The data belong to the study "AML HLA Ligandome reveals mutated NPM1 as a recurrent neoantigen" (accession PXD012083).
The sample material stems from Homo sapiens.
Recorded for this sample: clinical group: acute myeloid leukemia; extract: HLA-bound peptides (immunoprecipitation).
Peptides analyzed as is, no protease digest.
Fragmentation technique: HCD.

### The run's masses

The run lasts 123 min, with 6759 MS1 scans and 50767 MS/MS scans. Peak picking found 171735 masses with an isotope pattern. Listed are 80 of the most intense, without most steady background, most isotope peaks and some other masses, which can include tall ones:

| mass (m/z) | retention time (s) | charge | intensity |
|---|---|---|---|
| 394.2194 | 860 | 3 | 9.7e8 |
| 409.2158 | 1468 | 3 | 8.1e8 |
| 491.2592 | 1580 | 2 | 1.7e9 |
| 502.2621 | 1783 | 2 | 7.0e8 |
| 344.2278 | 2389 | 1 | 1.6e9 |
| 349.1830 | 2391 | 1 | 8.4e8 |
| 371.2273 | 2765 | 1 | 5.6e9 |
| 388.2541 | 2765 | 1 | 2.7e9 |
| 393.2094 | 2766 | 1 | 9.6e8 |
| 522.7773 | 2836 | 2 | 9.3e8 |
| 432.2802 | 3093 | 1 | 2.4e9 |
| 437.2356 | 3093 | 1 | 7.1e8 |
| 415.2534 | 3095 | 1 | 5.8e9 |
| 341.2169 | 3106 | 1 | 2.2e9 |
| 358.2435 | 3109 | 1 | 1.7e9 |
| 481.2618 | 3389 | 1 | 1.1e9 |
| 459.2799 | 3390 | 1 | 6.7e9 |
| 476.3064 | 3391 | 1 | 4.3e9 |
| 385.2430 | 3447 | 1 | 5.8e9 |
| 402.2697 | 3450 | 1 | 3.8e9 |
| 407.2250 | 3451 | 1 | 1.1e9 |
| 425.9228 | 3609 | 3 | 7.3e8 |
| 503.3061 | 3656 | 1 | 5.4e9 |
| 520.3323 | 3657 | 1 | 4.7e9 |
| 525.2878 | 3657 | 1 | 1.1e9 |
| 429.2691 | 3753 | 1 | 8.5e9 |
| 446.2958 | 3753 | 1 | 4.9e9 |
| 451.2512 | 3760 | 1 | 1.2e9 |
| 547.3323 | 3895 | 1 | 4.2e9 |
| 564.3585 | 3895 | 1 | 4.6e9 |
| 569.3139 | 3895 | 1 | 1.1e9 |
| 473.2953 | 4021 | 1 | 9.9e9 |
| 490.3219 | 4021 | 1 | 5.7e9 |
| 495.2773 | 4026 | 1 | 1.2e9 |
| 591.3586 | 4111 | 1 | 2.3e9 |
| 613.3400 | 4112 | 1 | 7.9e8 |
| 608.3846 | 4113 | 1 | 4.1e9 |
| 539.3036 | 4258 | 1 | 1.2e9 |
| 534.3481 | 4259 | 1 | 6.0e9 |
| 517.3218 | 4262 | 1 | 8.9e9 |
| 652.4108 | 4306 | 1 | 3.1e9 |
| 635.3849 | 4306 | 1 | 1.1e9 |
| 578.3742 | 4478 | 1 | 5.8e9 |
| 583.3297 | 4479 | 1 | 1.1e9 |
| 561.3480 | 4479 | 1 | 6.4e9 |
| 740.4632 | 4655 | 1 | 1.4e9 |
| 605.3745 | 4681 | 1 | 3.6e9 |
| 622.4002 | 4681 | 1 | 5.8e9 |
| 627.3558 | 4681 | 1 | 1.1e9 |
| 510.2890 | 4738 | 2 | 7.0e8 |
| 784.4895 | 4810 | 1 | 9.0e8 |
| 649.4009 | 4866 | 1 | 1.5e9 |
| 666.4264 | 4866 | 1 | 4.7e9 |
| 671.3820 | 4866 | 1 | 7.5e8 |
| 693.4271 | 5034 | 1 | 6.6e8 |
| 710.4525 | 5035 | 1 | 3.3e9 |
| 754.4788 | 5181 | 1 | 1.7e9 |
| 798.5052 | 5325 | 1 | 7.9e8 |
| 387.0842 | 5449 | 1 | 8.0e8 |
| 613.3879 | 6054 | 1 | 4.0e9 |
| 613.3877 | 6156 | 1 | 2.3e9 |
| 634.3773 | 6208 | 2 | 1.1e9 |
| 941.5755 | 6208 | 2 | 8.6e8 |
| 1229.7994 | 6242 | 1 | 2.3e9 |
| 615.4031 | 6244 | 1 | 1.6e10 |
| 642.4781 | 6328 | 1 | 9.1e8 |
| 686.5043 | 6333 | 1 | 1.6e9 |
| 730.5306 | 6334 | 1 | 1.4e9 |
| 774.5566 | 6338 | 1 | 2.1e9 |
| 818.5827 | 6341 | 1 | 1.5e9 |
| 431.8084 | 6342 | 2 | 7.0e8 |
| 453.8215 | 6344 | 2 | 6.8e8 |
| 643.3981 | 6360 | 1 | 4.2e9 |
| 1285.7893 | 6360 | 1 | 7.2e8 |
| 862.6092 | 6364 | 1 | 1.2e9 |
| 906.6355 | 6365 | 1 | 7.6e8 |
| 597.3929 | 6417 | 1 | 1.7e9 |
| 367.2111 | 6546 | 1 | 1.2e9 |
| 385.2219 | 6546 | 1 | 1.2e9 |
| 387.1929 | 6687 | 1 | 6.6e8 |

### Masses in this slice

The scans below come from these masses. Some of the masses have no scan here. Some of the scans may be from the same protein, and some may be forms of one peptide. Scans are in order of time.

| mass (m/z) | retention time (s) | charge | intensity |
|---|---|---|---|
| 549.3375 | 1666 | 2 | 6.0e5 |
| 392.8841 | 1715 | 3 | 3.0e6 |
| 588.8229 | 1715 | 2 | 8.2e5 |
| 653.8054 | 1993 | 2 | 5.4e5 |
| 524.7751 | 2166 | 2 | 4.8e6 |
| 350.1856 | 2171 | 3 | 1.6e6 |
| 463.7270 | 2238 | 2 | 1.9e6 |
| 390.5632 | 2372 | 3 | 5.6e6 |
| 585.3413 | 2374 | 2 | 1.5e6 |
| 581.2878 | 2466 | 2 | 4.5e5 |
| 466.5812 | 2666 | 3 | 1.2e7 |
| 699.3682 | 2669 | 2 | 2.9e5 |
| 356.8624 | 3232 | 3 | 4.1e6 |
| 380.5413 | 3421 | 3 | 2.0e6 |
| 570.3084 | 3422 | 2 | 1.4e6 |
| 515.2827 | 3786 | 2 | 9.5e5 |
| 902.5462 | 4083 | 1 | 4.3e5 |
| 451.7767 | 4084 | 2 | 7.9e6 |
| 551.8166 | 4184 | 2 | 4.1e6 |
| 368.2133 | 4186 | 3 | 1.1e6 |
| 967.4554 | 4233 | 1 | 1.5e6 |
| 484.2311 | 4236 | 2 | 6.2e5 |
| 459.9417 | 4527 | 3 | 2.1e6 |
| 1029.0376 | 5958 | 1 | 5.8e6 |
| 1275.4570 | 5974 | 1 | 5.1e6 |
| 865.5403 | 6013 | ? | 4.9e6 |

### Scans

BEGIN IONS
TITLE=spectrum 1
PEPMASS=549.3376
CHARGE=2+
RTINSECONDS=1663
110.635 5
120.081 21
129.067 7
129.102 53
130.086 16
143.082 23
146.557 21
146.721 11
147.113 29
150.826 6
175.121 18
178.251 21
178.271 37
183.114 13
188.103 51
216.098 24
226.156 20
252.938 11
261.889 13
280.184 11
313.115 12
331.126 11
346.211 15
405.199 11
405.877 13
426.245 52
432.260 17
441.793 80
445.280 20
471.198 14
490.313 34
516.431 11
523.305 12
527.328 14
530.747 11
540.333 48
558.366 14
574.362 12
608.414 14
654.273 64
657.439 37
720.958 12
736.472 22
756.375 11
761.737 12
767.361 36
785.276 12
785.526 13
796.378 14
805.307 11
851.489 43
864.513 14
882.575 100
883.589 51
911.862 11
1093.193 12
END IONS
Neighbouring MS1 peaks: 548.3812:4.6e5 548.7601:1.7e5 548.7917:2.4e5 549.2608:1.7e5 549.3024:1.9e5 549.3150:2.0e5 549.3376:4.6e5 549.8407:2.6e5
Candidates:
#1 NTPKVIVAQK, probability 99%
Marked peaks:
129.102: y1-H2O
130.086: y1-NH3
147.113: y1
188.103: a2
216.098: b2
346.211: y3
441.793: y8²⁺
445.280: y4
540.333: precursor-H2O²⁺
558.366: y5
608.414: internal-PKVIVA
657.439: y6
785.526: y7
882.575: y8

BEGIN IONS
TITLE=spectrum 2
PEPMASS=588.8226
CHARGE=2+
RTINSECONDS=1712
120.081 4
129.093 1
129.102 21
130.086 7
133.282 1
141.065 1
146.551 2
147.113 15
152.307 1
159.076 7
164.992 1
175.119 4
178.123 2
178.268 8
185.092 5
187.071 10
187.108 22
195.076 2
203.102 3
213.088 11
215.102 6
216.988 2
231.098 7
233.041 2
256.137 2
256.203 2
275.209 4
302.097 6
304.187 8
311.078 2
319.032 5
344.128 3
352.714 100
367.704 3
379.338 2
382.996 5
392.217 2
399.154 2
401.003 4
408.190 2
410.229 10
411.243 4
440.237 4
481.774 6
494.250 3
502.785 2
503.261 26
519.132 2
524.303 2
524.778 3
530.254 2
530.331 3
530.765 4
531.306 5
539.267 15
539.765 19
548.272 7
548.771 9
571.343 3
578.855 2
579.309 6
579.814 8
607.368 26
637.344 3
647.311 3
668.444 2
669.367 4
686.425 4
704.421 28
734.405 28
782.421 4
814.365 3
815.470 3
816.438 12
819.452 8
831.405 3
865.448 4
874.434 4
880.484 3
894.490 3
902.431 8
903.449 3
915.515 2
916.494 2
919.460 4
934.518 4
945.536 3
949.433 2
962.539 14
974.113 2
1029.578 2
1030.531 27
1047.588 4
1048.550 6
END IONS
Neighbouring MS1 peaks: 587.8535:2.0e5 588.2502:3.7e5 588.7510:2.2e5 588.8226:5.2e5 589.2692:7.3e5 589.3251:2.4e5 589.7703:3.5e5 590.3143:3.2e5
Candidates:
#1 DVFERPSAKK, probability 99%
Marked peaks:
120.081: immonium F
129.102: y1-H2O
130.086: y1-NH3
147.113: y1
187.108: a2
215.102: b2
275.209: y2
481.774: y8²⁺
530.331: y5
531.306: y9²⁺
579.814: precursor-H2O²⁺
647.311: b5
686.425: y6
814.365: b7-NH3
815.470: y7
831.405: b7
874.434: a8
902.431: b8
962.539: y8
1030.531: b9

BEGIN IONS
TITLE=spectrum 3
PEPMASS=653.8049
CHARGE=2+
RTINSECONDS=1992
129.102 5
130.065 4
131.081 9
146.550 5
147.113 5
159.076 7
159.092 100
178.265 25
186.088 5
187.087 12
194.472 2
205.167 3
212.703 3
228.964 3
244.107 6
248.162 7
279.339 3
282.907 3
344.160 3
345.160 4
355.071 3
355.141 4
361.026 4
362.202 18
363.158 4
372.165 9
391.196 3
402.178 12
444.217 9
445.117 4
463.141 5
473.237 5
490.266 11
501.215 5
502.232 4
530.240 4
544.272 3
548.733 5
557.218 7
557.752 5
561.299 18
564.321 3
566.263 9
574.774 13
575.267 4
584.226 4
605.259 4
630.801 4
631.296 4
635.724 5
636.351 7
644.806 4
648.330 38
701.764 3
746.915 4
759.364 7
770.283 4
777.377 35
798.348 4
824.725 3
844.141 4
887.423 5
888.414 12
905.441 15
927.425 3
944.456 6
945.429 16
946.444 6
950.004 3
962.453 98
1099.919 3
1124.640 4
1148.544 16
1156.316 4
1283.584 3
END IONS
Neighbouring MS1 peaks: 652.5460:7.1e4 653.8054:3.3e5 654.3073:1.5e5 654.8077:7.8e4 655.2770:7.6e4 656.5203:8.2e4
Candidates:
#1 SAWGQESAQNTK, probability 99%
Marked peaks:
129.102: y1-H2O
131.081: a2
147.113: y1
159.076: b2
159.092: immonium W
186.088: internal-GQ
244.107: internal-WG
248.162: y2
344.160: internal-QNT
345.160: b3
362.202: y3
372.165: internal-WGQ
402.178: b4
444.217: y8-H2O²⁺
473.237: y4-NH3
490.266: y4
530.240: b5
544.272: y5-NH3
561.299: y5
566.263: y10-NH3²⁺
574.774: y10²⁺
631.296: y6-NH3
644.806: precursor-H2O²⁺
648.330: y6
759.364: y7-H2O
777.377: y7
887.423: y8-H2O
888.414: y8-NH3
905.441: y8
944.456: y9-H2O
945.429: y9-NH3
962.453: y9
1148.544: y10

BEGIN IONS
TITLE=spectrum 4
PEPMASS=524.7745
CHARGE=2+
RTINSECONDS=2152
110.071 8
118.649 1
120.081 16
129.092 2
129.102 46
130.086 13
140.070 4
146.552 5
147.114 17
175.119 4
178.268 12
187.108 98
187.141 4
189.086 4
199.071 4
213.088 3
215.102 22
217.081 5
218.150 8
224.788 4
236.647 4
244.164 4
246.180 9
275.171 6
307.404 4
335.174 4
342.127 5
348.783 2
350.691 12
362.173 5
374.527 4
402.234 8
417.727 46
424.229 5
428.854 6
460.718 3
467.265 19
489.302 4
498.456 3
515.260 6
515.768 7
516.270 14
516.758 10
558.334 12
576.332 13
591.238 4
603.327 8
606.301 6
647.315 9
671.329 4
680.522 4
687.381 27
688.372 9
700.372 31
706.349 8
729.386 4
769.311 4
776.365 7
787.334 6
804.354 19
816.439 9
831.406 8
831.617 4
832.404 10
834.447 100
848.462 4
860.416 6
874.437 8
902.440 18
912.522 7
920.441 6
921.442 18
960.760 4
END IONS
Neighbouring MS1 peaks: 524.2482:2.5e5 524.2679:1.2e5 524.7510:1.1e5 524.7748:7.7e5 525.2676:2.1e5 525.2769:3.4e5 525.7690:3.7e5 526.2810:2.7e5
Relative to scan 2, this peptide measures about 128.10 Da lighter. Shared peaks include that scan's b2, b5, b7, b8 and y1. Moved by the same mass, divided by the ion's charge: scan 2's y5 to 402.234 (y4 here), y6 to 558.334 (y5 here), y7 to 687.381 (y6 here), y8 to 834.447 (y7 here), y8²⁺ to 417.727 (y7²⁺ here).
Candidates:
#1 DVFERPSAK, probability 99%
Marked peaks:
120.081: immonium F
129.102: y1-H2O
130.086: y1-NH3
147.114: y1
187.108: a2
215.102: b2
218.150: y2
362.173: b3
402.234: y4
417.727: y7²⁺
467.265: y8²⁺
515.768: precursor-H2O²⁺
516.270: precursor-NH3²⁺
558.334: y5
647.315: b5
687.381: y6
816.439: y7-H2O
831.406: b7
834.447: y7
874.437: a8
902.440: b8

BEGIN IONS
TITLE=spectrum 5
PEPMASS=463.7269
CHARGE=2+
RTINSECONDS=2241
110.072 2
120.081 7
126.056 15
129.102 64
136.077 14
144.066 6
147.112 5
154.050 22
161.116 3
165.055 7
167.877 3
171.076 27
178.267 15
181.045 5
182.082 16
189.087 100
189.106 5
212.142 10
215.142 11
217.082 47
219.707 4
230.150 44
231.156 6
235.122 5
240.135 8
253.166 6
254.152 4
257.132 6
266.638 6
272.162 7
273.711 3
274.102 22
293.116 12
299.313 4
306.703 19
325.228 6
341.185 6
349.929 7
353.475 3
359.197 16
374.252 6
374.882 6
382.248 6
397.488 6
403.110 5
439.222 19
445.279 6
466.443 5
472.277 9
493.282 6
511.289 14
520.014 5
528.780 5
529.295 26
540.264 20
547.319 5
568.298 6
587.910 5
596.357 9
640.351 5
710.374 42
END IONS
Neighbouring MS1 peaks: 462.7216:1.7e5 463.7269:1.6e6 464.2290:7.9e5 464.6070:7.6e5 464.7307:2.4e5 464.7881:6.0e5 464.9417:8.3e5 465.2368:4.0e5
Candidates:
#1 SEGLTKEY, probability 98%
Marked peaks:
136.077: immonium Y
182.082: y1
189.087: a2
217.082: b2
254.152: internal-GLT-H2O
272.162: internal-GLT
274.102: b3
293.116: y2-H2O
439.222: y3
472.277: internal-LTKE
540.264: y4
710.374: y6

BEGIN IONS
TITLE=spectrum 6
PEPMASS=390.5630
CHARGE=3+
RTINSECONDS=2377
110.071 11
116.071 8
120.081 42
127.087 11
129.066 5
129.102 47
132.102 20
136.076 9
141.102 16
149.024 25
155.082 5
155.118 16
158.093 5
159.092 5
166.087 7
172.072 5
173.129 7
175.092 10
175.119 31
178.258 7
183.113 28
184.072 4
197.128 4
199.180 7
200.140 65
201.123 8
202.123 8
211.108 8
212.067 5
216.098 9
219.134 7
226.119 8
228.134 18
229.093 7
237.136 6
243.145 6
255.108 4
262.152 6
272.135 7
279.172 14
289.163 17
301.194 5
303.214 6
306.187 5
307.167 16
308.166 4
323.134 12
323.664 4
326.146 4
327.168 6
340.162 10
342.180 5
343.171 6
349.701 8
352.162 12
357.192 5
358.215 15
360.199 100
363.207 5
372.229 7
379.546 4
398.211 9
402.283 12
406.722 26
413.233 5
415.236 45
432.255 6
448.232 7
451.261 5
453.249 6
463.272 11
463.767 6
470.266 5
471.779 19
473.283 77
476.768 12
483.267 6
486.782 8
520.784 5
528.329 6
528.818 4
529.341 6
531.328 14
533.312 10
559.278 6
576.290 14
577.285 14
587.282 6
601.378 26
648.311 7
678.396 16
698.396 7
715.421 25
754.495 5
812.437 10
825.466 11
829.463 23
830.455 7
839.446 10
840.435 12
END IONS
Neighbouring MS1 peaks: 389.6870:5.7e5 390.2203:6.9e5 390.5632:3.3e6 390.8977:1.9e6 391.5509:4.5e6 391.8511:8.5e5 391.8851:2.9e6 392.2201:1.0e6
Candidates:
#1 NLINNKIANR, probability 99%
Marked peaks:
158.093: y1-NH3
175.119: y1
200.140: a2
211.108: b2-NH3
228.134: b2
229.093: internal-NN
243.145: internal-NK
272.135: y2-NH3
289.163: y2
301.194: y5²⁺
342.180: internal-INN
343.171: y3-NH3
349.701: y6-NH3²⁺
358.215: y6²⁺
360.199: y3
406.722: y7-NH3²⁺
415.236: y7²⁺
432.255: b8-H2O²⁺
471.779: y8²⁺
473.283: y4
601.378: y5
698.396: y6-NH3
715.421: y6
812.437: y7-NH3
829.463: y7

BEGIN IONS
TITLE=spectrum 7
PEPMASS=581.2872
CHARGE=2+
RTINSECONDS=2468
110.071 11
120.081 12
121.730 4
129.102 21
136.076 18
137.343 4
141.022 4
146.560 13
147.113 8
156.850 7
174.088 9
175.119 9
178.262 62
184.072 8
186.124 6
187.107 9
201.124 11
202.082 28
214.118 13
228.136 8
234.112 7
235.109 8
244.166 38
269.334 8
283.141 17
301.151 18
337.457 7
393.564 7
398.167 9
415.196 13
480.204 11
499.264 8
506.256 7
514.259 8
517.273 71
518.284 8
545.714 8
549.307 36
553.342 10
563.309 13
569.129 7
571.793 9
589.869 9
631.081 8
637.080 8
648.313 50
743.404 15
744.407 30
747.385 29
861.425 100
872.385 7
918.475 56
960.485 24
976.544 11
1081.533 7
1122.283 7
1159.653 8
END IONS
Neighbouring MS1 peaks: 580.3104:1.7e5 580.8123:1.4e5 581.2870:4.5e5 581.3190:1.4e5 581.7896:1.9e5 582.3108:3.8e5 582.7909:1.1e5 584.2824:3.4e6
Candidates:
#1 NSVNVMPSASR, probability 99%
Marked peaks:
174.088: a2
175.119: y1
184.072: b2-H2O
186.124: internal-VN-CO
187.107: internal-SV
202.082: b2
214.118: internal-VN
283.141: b3-H2O
301.151: b3
398.167: b4-NH3
415.196: b4
499.264: y5-H2O
514.259: b5
517.273: y5
648.313: y6
747.385: y7
861.425: y8
960.485: y9

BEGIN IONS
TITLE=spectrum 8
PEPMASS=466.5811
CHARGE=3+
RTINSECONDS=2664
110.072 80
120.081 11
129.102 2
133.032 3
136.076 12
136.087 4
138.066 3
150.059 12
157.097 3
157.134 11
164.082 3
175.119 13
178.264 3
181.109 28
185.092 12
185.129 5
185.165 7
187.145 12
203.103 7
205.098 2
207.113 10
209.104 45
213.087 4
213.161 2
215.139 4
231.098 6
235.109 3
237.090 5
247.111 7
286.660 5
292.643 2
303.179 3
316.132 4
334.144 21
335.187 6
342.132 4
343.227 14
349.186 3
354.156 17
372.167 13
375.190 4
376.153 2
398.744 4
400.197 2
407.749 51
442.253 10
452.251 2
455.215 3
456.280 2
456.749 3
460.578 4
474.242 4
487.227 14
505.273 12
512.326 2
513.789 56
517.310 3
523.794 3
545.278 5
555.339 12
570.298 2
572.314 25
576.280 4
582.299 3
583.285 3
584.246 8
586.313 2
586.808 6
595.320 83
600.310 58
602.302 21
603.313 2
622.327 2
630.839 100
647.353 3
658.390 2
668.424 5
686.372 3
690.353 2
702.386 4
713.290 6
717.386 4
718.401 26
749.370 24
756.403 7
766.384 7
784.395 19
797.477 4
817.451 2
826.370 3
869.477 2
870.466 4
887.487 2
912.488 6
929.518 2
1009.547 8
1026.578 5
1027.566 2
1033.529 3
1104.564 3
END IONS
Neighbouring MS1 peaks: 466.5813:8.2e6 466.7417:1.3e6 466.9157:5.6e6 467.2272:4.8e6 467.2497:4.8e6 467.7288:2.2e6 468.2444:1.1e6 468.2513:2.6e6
Candidates:
#1 HAYPDELIRQR, probability 99%
Marked peaks:
110.072: immonium H
136.076: immonium Y
175.119: y1
181.109: a2
185.092: internal-PD-CO
207.113: internal-AY-CO
209.104: b2
213.087: internal-PD
235.109: internal-AY
303.179: y2
342.132: internal-PDE
343.227: y5²⁺
354.156: b3-H2O
372.167: b3
376.153: internal-YPD
398.744: y6-H2O²⁺
407.749: y6²⁺
442.253: y3-NH3
455.215: internal-PDEL
456.749: y7-NH3²⁺
460.578: precursor-H2O³⁺
505.273: y8-NH3²⁺
513.789: y8²⁺
555.339: y4-NH3
584.246: b5
586.313: y9-H2O²⁺
586.808: y9-NH3²⁺
595.320: y9²⁺
603.313: b10-H2O²⁺
622.327: y10-NH3²⁺
630.839: y10²⁺
668.424: y5-NH3
713.290: b6
826.370: b7
912.488: y7-NH3
929.518: y7
1009.547: y8-NH3
1026.578: y8

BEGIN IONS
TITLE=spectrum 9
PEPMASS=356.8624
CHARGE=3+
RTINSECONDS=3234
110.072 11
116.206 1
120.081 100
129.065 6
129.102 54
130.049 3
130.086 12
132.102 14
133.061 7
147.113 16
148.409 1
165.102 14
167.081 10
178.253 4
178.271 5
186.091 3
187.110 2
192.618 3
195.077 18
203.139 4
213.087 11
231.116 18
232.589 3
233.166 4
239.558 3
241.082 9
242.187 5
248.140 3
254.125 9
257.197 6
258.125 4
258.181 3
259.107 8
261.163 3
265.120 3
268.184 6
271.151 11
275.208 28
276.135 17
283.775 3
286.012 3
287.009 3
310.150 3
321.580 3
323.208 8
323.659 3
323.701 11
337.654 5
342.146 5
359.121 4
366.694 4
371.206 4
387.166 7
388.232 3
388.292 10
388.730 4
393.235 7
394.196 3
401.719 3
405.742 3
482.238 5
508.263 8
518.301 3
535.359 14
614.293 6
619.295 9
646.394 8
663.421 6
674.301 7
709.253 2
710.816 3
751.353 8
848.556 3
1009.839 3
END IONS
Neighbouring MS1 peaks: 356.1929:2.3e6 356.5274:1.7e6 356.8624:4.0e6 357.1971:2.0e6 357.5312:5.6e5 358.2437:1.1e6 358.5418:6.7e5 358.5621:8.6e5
Candidates:
#1 EEFQFIKK, probability 99%
Marked peaks:
120.081: immonium F
129.102: y1-H2O
130.086: y1-NH3
147.113: y1
241.082: b2-H2O
257.197: y2-H2O
258.181: y2-NH3
268.184: y4²⁺
275.208: y2
323.701: y5-NH3²⁺
388.292: y3
405.742: y6²⁺
535.359: y4
646.394: y5-NH3
663.421: y5

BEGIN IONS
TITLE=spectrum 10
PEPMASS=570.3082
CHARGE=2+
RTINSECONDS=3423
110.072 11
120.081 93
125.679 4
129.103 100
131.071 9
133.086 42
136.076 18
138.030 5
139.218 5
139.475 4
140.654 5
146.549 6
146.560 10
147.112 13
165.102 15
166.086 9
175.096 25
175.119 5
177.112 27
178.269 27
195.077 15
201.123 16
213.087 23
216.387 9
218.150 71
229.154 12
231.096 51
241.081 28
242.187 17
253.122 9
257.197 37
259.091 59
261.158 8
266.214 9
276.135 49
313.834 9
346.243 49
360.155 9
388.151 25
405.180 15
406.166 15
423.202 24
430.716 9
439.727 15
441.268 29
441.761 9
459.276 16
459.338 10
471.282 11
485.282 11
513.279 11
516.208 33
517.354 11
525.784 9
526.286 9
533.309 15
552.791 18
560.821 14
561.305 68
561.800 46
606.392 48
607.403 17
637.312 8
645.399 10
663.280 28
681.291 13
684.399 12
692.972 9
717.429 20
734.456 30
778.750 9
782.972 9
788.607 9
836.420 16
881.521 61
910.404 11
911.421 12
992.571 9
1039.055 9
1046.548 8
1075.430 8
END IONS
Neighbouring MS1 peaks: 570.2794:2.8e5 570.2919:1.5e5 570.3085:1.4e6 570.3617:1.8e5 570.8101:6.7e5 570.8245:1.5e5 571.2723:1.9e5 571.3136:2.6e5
Relative to scan 9, the neutral mass is about 71.04 Da heavier. Shifted by that mass: scan 9's y1 to 218.150 (y2 here), y2 to 346.243 (y3 here), y3 to 459.338 (y4 here), y4 to 606.392 (y5 here), y5 to 734.456 (y6 here).
Candidates:
#1 EEFQFIKKA, probability 99%
Marked peaks:
120.081: immonium F
201.123: y2-NH3
218.150: y2
231.096: a2
241.081: b2-H2O
242.187: internal-IK
257.197: internal-KK
259.091: b2
261.158: internal-FI
276.135: internal-FQ
346.243: y3
388.151: b3-H2O
405.180: internal-EFQ
406.166: b3
423.202: internal-FQF
441.268: y7²⁺
459.338: y4
516.208: b4-H2O
517.354: internal-FIKK
525.784: b8²⁺
526.286: b8²⁺ M+1
561.305: precursor-H2O²⁺
561.800: precursor-NH3²⁺
606.392: y5
663.280: b5-H2O
681.291: b5
717.429: y6-NH3
734.456: y6
881.521: y7
992.571: y8-H2O

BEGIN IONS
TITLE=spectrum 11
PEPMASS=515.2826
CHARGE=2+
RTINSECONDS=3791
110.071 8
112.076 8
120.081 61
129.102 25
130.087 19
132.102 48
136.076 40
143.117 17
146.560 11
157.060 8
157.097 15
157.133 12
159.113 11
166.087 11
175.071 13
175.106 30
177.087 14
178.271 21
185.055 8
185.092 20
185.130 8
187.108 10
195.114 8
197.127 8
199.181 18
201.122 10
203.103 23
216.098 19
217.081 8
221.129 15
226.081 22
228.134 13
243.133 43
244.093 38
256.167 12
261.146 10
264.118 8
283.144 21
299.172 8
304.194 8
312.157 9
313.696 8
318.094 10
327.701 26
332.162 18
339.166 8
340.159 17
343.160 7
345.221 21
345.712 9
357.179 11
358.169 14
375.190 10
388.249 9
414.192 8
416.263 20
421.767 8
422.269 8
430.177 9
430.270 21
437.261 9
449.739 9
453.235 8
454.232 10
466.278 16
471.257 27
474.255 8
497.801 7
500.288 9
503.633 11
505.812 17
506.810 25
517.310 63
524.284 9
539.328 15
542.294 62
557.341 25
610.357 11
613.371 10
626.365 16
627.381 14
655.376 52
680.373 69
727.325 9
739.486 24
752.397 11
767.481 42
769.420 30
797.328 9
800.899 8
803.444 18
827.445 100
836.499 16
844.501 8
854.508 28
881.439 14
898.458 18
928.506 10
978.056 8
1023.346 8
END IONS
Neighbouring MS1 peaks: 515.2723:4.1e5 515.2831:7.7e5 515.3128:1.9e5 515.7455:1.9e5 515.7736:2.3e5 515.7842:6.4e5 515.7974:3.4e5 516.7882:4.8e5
Candidates:
#1 KNDIAINEL, probability 99%
Marked peaks:
132.102: y1
243.133: y2-H2O
261.146: y2
299.172: internal-AIN
340.159: b3-H2O
343.160: internal-NDI
357.179: y3-H2O
358.169: b3
375.190: y3
449.739: b8²⁺
454.232: b4-NH3
471.257: b4
524.284: b5-H2O
542.294: b5
627.381: a6
655.376: b6
752.397: b7-NH3
769.420: b7
881.439: b8-NH3
898.458: b8

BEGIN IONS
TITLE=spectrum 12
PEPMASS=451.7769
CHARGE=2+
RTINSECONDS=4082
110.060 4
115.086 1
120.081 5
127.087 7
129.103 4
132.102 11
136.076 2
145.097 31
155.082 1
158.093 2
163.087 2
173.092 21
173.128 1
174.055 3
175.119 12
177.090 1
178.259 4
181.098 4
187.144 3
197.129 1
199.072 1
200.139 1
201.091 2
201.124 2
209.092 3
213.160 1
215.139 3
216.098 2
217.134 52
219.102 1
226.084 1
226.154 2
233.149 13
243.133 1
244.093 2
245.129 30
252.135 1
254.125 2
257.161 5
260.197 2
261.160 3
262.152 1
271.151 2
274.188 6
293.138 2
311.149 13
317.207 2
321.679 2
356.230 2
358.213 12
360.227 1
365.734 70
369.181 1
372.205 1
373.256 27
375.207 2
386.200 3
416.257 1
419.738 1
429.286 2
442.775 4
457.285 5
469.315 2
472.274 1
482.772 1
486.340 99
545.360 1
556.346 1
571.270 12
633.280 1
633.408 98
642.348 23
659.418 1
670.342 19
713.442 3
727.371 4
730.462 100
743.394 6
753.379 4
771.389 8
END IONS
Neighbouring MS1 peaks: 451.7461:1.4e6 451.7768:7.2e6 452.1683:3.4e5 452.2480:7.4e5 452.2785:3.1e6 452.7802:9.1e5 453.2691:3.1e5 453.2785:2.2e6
Candidates:
#1 ATPFLVVR, probability 99%
Marked peaks:
120.081: immonium F
145.097: a2
155.082: b2-H2O
158.093: y1-NH3
173.092: b2
175.119: y1
213.160: internal-LV
217.134: internal-PF-CO
245.129: internal-PF
252.135: b3-H2O
257.161: y2-NH3
261.160: internal-FL
274.188: y2
317.207: y5²⁺
356.230: y3-NH3
358.213: internal-PFL
360.227: internal-FLV
365.734: y6²⁺
373.256: y3
416.257: y7²⁺
442.775: precursor-H2O²⁺
469.315: y4-NH3
486.340: y4
556.346: internal-PFLVV
633.408: y5
713.442: y6-NH3
730.462: y6

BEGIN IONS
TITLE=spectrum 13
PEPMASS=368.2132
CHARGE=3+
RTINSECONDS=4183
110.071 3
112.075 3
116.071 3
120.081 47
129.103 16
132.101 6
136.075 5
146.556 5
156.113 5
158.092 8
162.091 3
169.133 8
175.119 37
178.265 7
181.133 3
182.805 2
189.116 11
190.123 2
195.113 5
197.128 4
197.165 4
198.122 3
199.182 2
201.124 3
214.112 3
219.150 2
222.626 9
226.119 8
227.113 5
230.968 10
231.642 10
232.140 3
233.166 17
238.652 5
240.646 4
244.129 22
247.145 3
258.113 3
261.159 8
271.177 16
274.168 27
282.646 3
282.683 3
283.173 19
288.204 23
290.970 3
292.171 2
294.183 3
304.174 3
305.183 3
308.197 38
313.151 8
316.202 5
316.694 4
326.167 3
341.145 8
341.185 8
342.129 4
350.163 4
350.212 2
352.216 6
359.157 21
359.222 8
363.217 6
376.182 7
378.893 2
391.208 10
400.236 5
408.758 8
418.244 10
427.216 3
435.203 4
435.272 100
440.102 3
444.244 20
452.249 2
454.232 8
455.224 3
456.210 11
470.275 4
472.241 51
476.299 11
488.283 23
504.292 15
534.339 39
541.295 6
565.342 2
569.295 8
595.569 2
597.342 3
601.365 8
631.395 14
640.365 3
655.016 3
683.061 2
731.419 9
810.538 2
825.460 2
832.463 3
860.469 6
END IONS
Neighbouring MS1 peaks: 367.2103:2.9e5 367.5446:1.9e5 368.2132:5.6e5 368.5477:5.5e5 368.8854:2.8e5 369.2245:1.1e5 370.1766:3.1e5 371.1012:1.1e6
Candidates:
#1 KDDIPVFLR, probability 99%
Marked peaks:
120.081: immonium F
158.092: y1-NH3
169.133: internal-PV-CO
175.119: y1
197.128: internal-PV
219.150: internal-VF-CO
226.119: b2-H2O
233.166: internal-FL-CO
244.129: b2
247.145: internal-VF
261.159: internal-FL
271.177: y2-NH3
288.204: y2
316.202: y5²⁺
341.145: b3-H2O
342.129: b3-NH3
359.157: b3
418.244: y3-NH3
435.272: y3
444.244: a4
454.232: b4-H2O
472.241: b4
534.339: y4
541.295: a5
569.295: b5
631.395: y5

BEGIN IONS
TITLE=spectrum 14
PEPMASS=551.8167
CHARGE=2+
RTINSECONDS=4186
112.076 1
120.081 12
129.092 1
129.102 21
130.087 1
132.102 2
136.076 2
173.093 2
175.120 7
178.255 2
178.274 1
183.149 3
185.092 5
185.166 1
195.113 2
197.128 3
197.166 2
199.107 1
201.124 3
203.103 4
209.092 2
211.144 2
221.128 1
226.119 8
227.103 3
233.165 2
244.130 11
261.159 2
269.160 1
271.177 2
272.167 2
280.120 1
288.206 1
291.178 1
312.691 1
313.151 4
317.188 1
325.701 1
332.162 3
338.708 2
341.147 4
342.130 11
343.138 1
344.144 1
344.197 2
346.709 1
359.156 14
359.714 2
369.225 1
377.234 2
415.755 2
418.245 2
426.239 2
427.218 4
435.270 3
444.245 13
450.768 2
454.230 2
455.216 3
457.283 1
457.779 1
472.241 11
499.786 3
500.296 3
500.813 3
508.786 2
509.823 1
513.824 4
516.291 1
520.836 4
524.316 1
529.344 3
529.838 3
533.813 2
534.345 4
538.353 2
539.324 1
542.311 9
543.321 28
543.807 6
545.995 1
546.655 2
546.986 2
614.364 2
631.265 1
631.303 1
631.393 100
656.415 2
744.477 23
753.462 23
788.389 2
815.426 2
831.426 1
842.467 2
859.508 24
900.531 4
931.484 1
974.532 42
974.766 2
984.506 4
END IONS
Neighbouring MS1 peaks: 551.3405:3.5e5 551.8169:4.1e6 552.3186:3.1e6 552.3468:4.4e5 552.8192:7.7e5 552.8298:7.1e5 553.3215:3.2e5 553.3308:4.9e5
The same neutral mass as scan 13, at another charge and at about the same time. Recurring here: scan 13's b2, b3, b4, y1, y2, y3, y4 and y5.
Candidates:
#1 KDDIPVFLR, probability 99%
Marked peaks:
120.081: immonium F
175.120: y1
183.149: internal-IP-CO
197.128: internal-PV
211.144: internal-IP
226.119: b2-H2O
227.103: b2-NH3
233.165: internal-FL-CO
244.130: b2
261.159: internal-FL
271.177: y2-NH3
288.206: y2
341.147: b3-H2O
342.130: b3-NH3
344.144: internal-DDI
344.197: internal-PVF
359.156: b3
418.245: y3-NH3
435.270: y3
444.245: a4
454.230: b4-H2O
455.216: b4-NH3
457.283: internal-IPVF
472.241: b4
534.345: y4
614.364: y5-NH3
631.393: y5
744.477: y6
815.426: b7
842.467: y7-NH3
859.508: y7
974.532: y8

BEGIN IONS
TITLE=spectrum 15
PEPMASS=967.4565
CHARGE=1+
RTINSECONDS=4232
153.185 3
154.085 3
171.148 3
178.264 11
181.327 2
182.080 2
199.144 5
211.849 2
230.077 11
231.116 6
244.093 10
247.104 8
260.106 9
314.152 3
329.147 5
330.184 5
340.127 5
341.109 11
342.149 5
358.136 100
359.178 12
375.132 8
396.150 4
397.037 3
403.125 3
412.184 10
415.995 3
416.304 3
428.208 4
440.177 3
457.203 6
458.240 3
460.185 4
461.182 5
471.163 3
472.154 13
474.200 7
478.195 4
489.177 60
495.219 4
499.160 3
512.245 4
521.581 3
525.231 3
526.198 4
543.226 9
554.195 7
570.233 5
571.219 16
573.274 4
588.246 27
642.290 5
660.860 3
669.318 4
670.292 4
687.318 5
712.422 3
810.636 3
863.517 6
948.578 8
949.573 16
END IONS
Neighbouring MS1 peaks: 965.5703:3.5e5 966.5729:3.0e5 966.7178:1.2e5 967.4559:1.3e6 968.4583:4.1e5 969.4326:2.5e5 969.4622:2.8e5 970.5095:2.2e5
Candidates:
#1 NDQMVVVY, probability 98%
Marked peaks:
171.148: internal-VV-CO
182.080: y1
199.144: internal-VV
230.077: b2
231.116: internal-MV
244.093: internal-DQ
260.106: internal-QM
330.184: internal-MVV
358.136: b3
359.178: internal-QMV
375.132: internal-DQM
461.182: a4
471.163: b4-H2O
472.154: b4-NH3
474.200: internal-DQMV
489.177: b4
570.233: b5-H2O
571.219: b5-NH3
588.246: b5
670.292: b6-NH3
687.318: b6

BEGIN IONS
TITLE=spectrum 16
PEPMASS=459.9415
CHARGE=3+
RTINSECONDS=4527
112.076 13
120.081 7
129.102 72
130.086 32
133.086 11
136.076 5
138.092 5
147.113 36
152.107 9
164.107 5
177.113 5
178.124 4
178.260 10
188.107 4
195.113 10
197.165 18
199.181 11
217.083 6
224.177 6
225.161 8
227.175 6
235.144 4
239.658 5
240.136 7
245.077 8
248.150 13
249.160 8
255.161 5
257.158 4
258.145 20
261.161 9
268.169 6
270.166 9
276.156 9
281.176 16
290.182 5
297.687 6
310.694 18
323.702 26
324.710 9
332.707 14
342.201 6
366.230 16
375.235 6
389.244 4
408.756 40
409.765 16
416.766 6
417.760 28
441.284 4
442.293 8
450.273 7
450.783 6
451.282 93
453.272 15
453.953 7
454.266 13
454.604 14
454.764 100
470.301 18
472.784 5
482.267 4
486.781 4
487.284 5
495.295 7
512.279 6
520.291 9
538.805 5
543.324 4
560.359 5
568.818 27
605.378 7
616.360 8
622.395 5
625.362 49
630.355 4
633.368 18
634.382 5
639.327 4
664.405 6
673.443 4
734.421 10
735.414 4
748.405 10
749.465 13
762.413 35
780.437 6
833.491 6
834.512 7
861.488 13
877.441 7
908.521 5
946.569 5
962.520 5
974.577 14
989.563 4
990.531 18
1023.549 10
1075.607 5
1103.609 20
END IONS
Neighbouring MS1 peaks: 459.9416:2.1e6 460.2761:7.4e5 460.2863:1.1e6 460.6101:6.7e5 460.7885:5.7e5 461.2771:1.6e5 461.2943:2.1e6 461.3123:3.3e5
Candidates:
#1 KLLDIRSYLEK, probability 99%
Marked peaks:
129.102: y1-H2O
130.086: y1-NH3
136.076: immonium Y
147.113: y1
224.177: b2-H2O
225.161: b2-NH3
258.145: y2-H2O
276.156: y2
342.201: internal-LLD
389.244: y3
453.272: b4-NH3
454.266: precursor-NH3³⁺
454.604: precursor-NH3³⁺ M+1
454.764: y7²⁺
470.301: b4
486.781: b8-NH3²⁺
487.284: b8-NH3²⁺ M+1
495.295: b8²⁺
512.279: y8²⁺
520.291: internal-IRSY
543.324: b9-NH3²⁺
568.818: y9²⁺
616.360: b10²⁺
625.362: y10²⁺
639.327: y5
908.521: y7
989.563: b8
1023.549: y8

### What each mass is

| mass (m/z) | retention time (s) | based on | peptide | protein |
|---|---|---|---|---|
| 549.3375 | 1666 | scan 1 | NTPKVIVAQK | CWC22 |
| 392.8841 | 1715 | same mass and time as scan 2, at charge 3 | DVFERPSAKK | MFAP1 |
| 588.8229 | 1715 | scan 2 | DVFERPSAKK | MFAP1 |
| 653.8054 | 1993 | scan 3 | SAWGQESAQNTK | MFAP1 |
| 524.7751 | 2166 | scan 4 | DVFERPSAK | MFAP1 |
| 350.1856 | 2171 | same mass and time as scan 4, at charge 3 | DVFERPSAK | MFAP1 |
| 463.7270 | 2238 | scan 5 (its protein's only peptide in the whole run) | SEGLTKEY | BCAP31 (rests on one peptide) |
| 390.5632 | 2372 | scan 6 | NLINNKIANR | PSMD7 |
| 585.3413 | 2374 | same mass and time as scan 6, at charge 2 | NLINNKIANR | PSMD7 |
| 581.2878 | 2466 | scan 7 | NSVNVMPSASR | CUL7 |
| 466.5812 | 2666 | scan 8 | HAYPDELIRQR | CUL7 |
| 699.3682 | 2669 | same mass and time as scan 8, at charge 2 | HAYPDELIRQR | CUL7 |
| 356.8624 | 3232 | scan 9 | EEFQFIKK | MFAP1 |
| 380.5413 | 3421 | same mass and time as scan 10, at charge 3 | EEFQFIKKA | MFAP1 |
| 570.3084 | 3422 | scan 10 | EEFQFIKKA | MFAP1 |
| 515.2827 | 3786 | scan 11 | KNDIAINEL | PSMD7 |
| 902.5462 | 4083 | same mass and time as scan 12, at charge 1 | ATPFLVVR | COX7C |
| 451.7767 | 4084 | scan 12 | ATPFLVVR | COX7C |
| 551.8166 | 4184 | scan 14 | KDDIPVFLR | ATXN10 |
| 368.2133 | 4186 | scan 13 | KDDIPVFLR | ATXN10 |
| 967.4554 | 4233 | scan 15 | NDQMVVVY | PSMD7 |
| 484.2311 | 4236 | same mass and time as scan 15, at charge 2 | NDQMVVVY | PSMD7 |
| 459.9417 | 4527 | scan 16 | KLLDIRSYLEK | PSMD7 |
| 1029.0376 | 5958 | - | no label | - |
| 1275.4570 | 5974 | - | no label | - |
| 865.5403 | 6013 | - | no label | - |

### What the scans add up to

- Scans 2, 3, 4, 9 and 10: 5 peptides of Microfibrillar-associated protein 1 (MFAP1, P55081). These scans cover residues 58-66, 404-415 and 426-435 of its 439 residues.
- Scans 6, 11, 15 and 16: 4 peptides of 26S proteasome non-ATPase regulatory subunit 7 (PSMD7, P51665). These scans cover residues 103-111, 204-214, 254-261 and 274-283 of its 324 residues.
- Scans 7 and 8: 2 peptides of Cullin-7 (CUL7, Q14999). These scans cover residues 19-29 and 921-931 of its 1698 residues.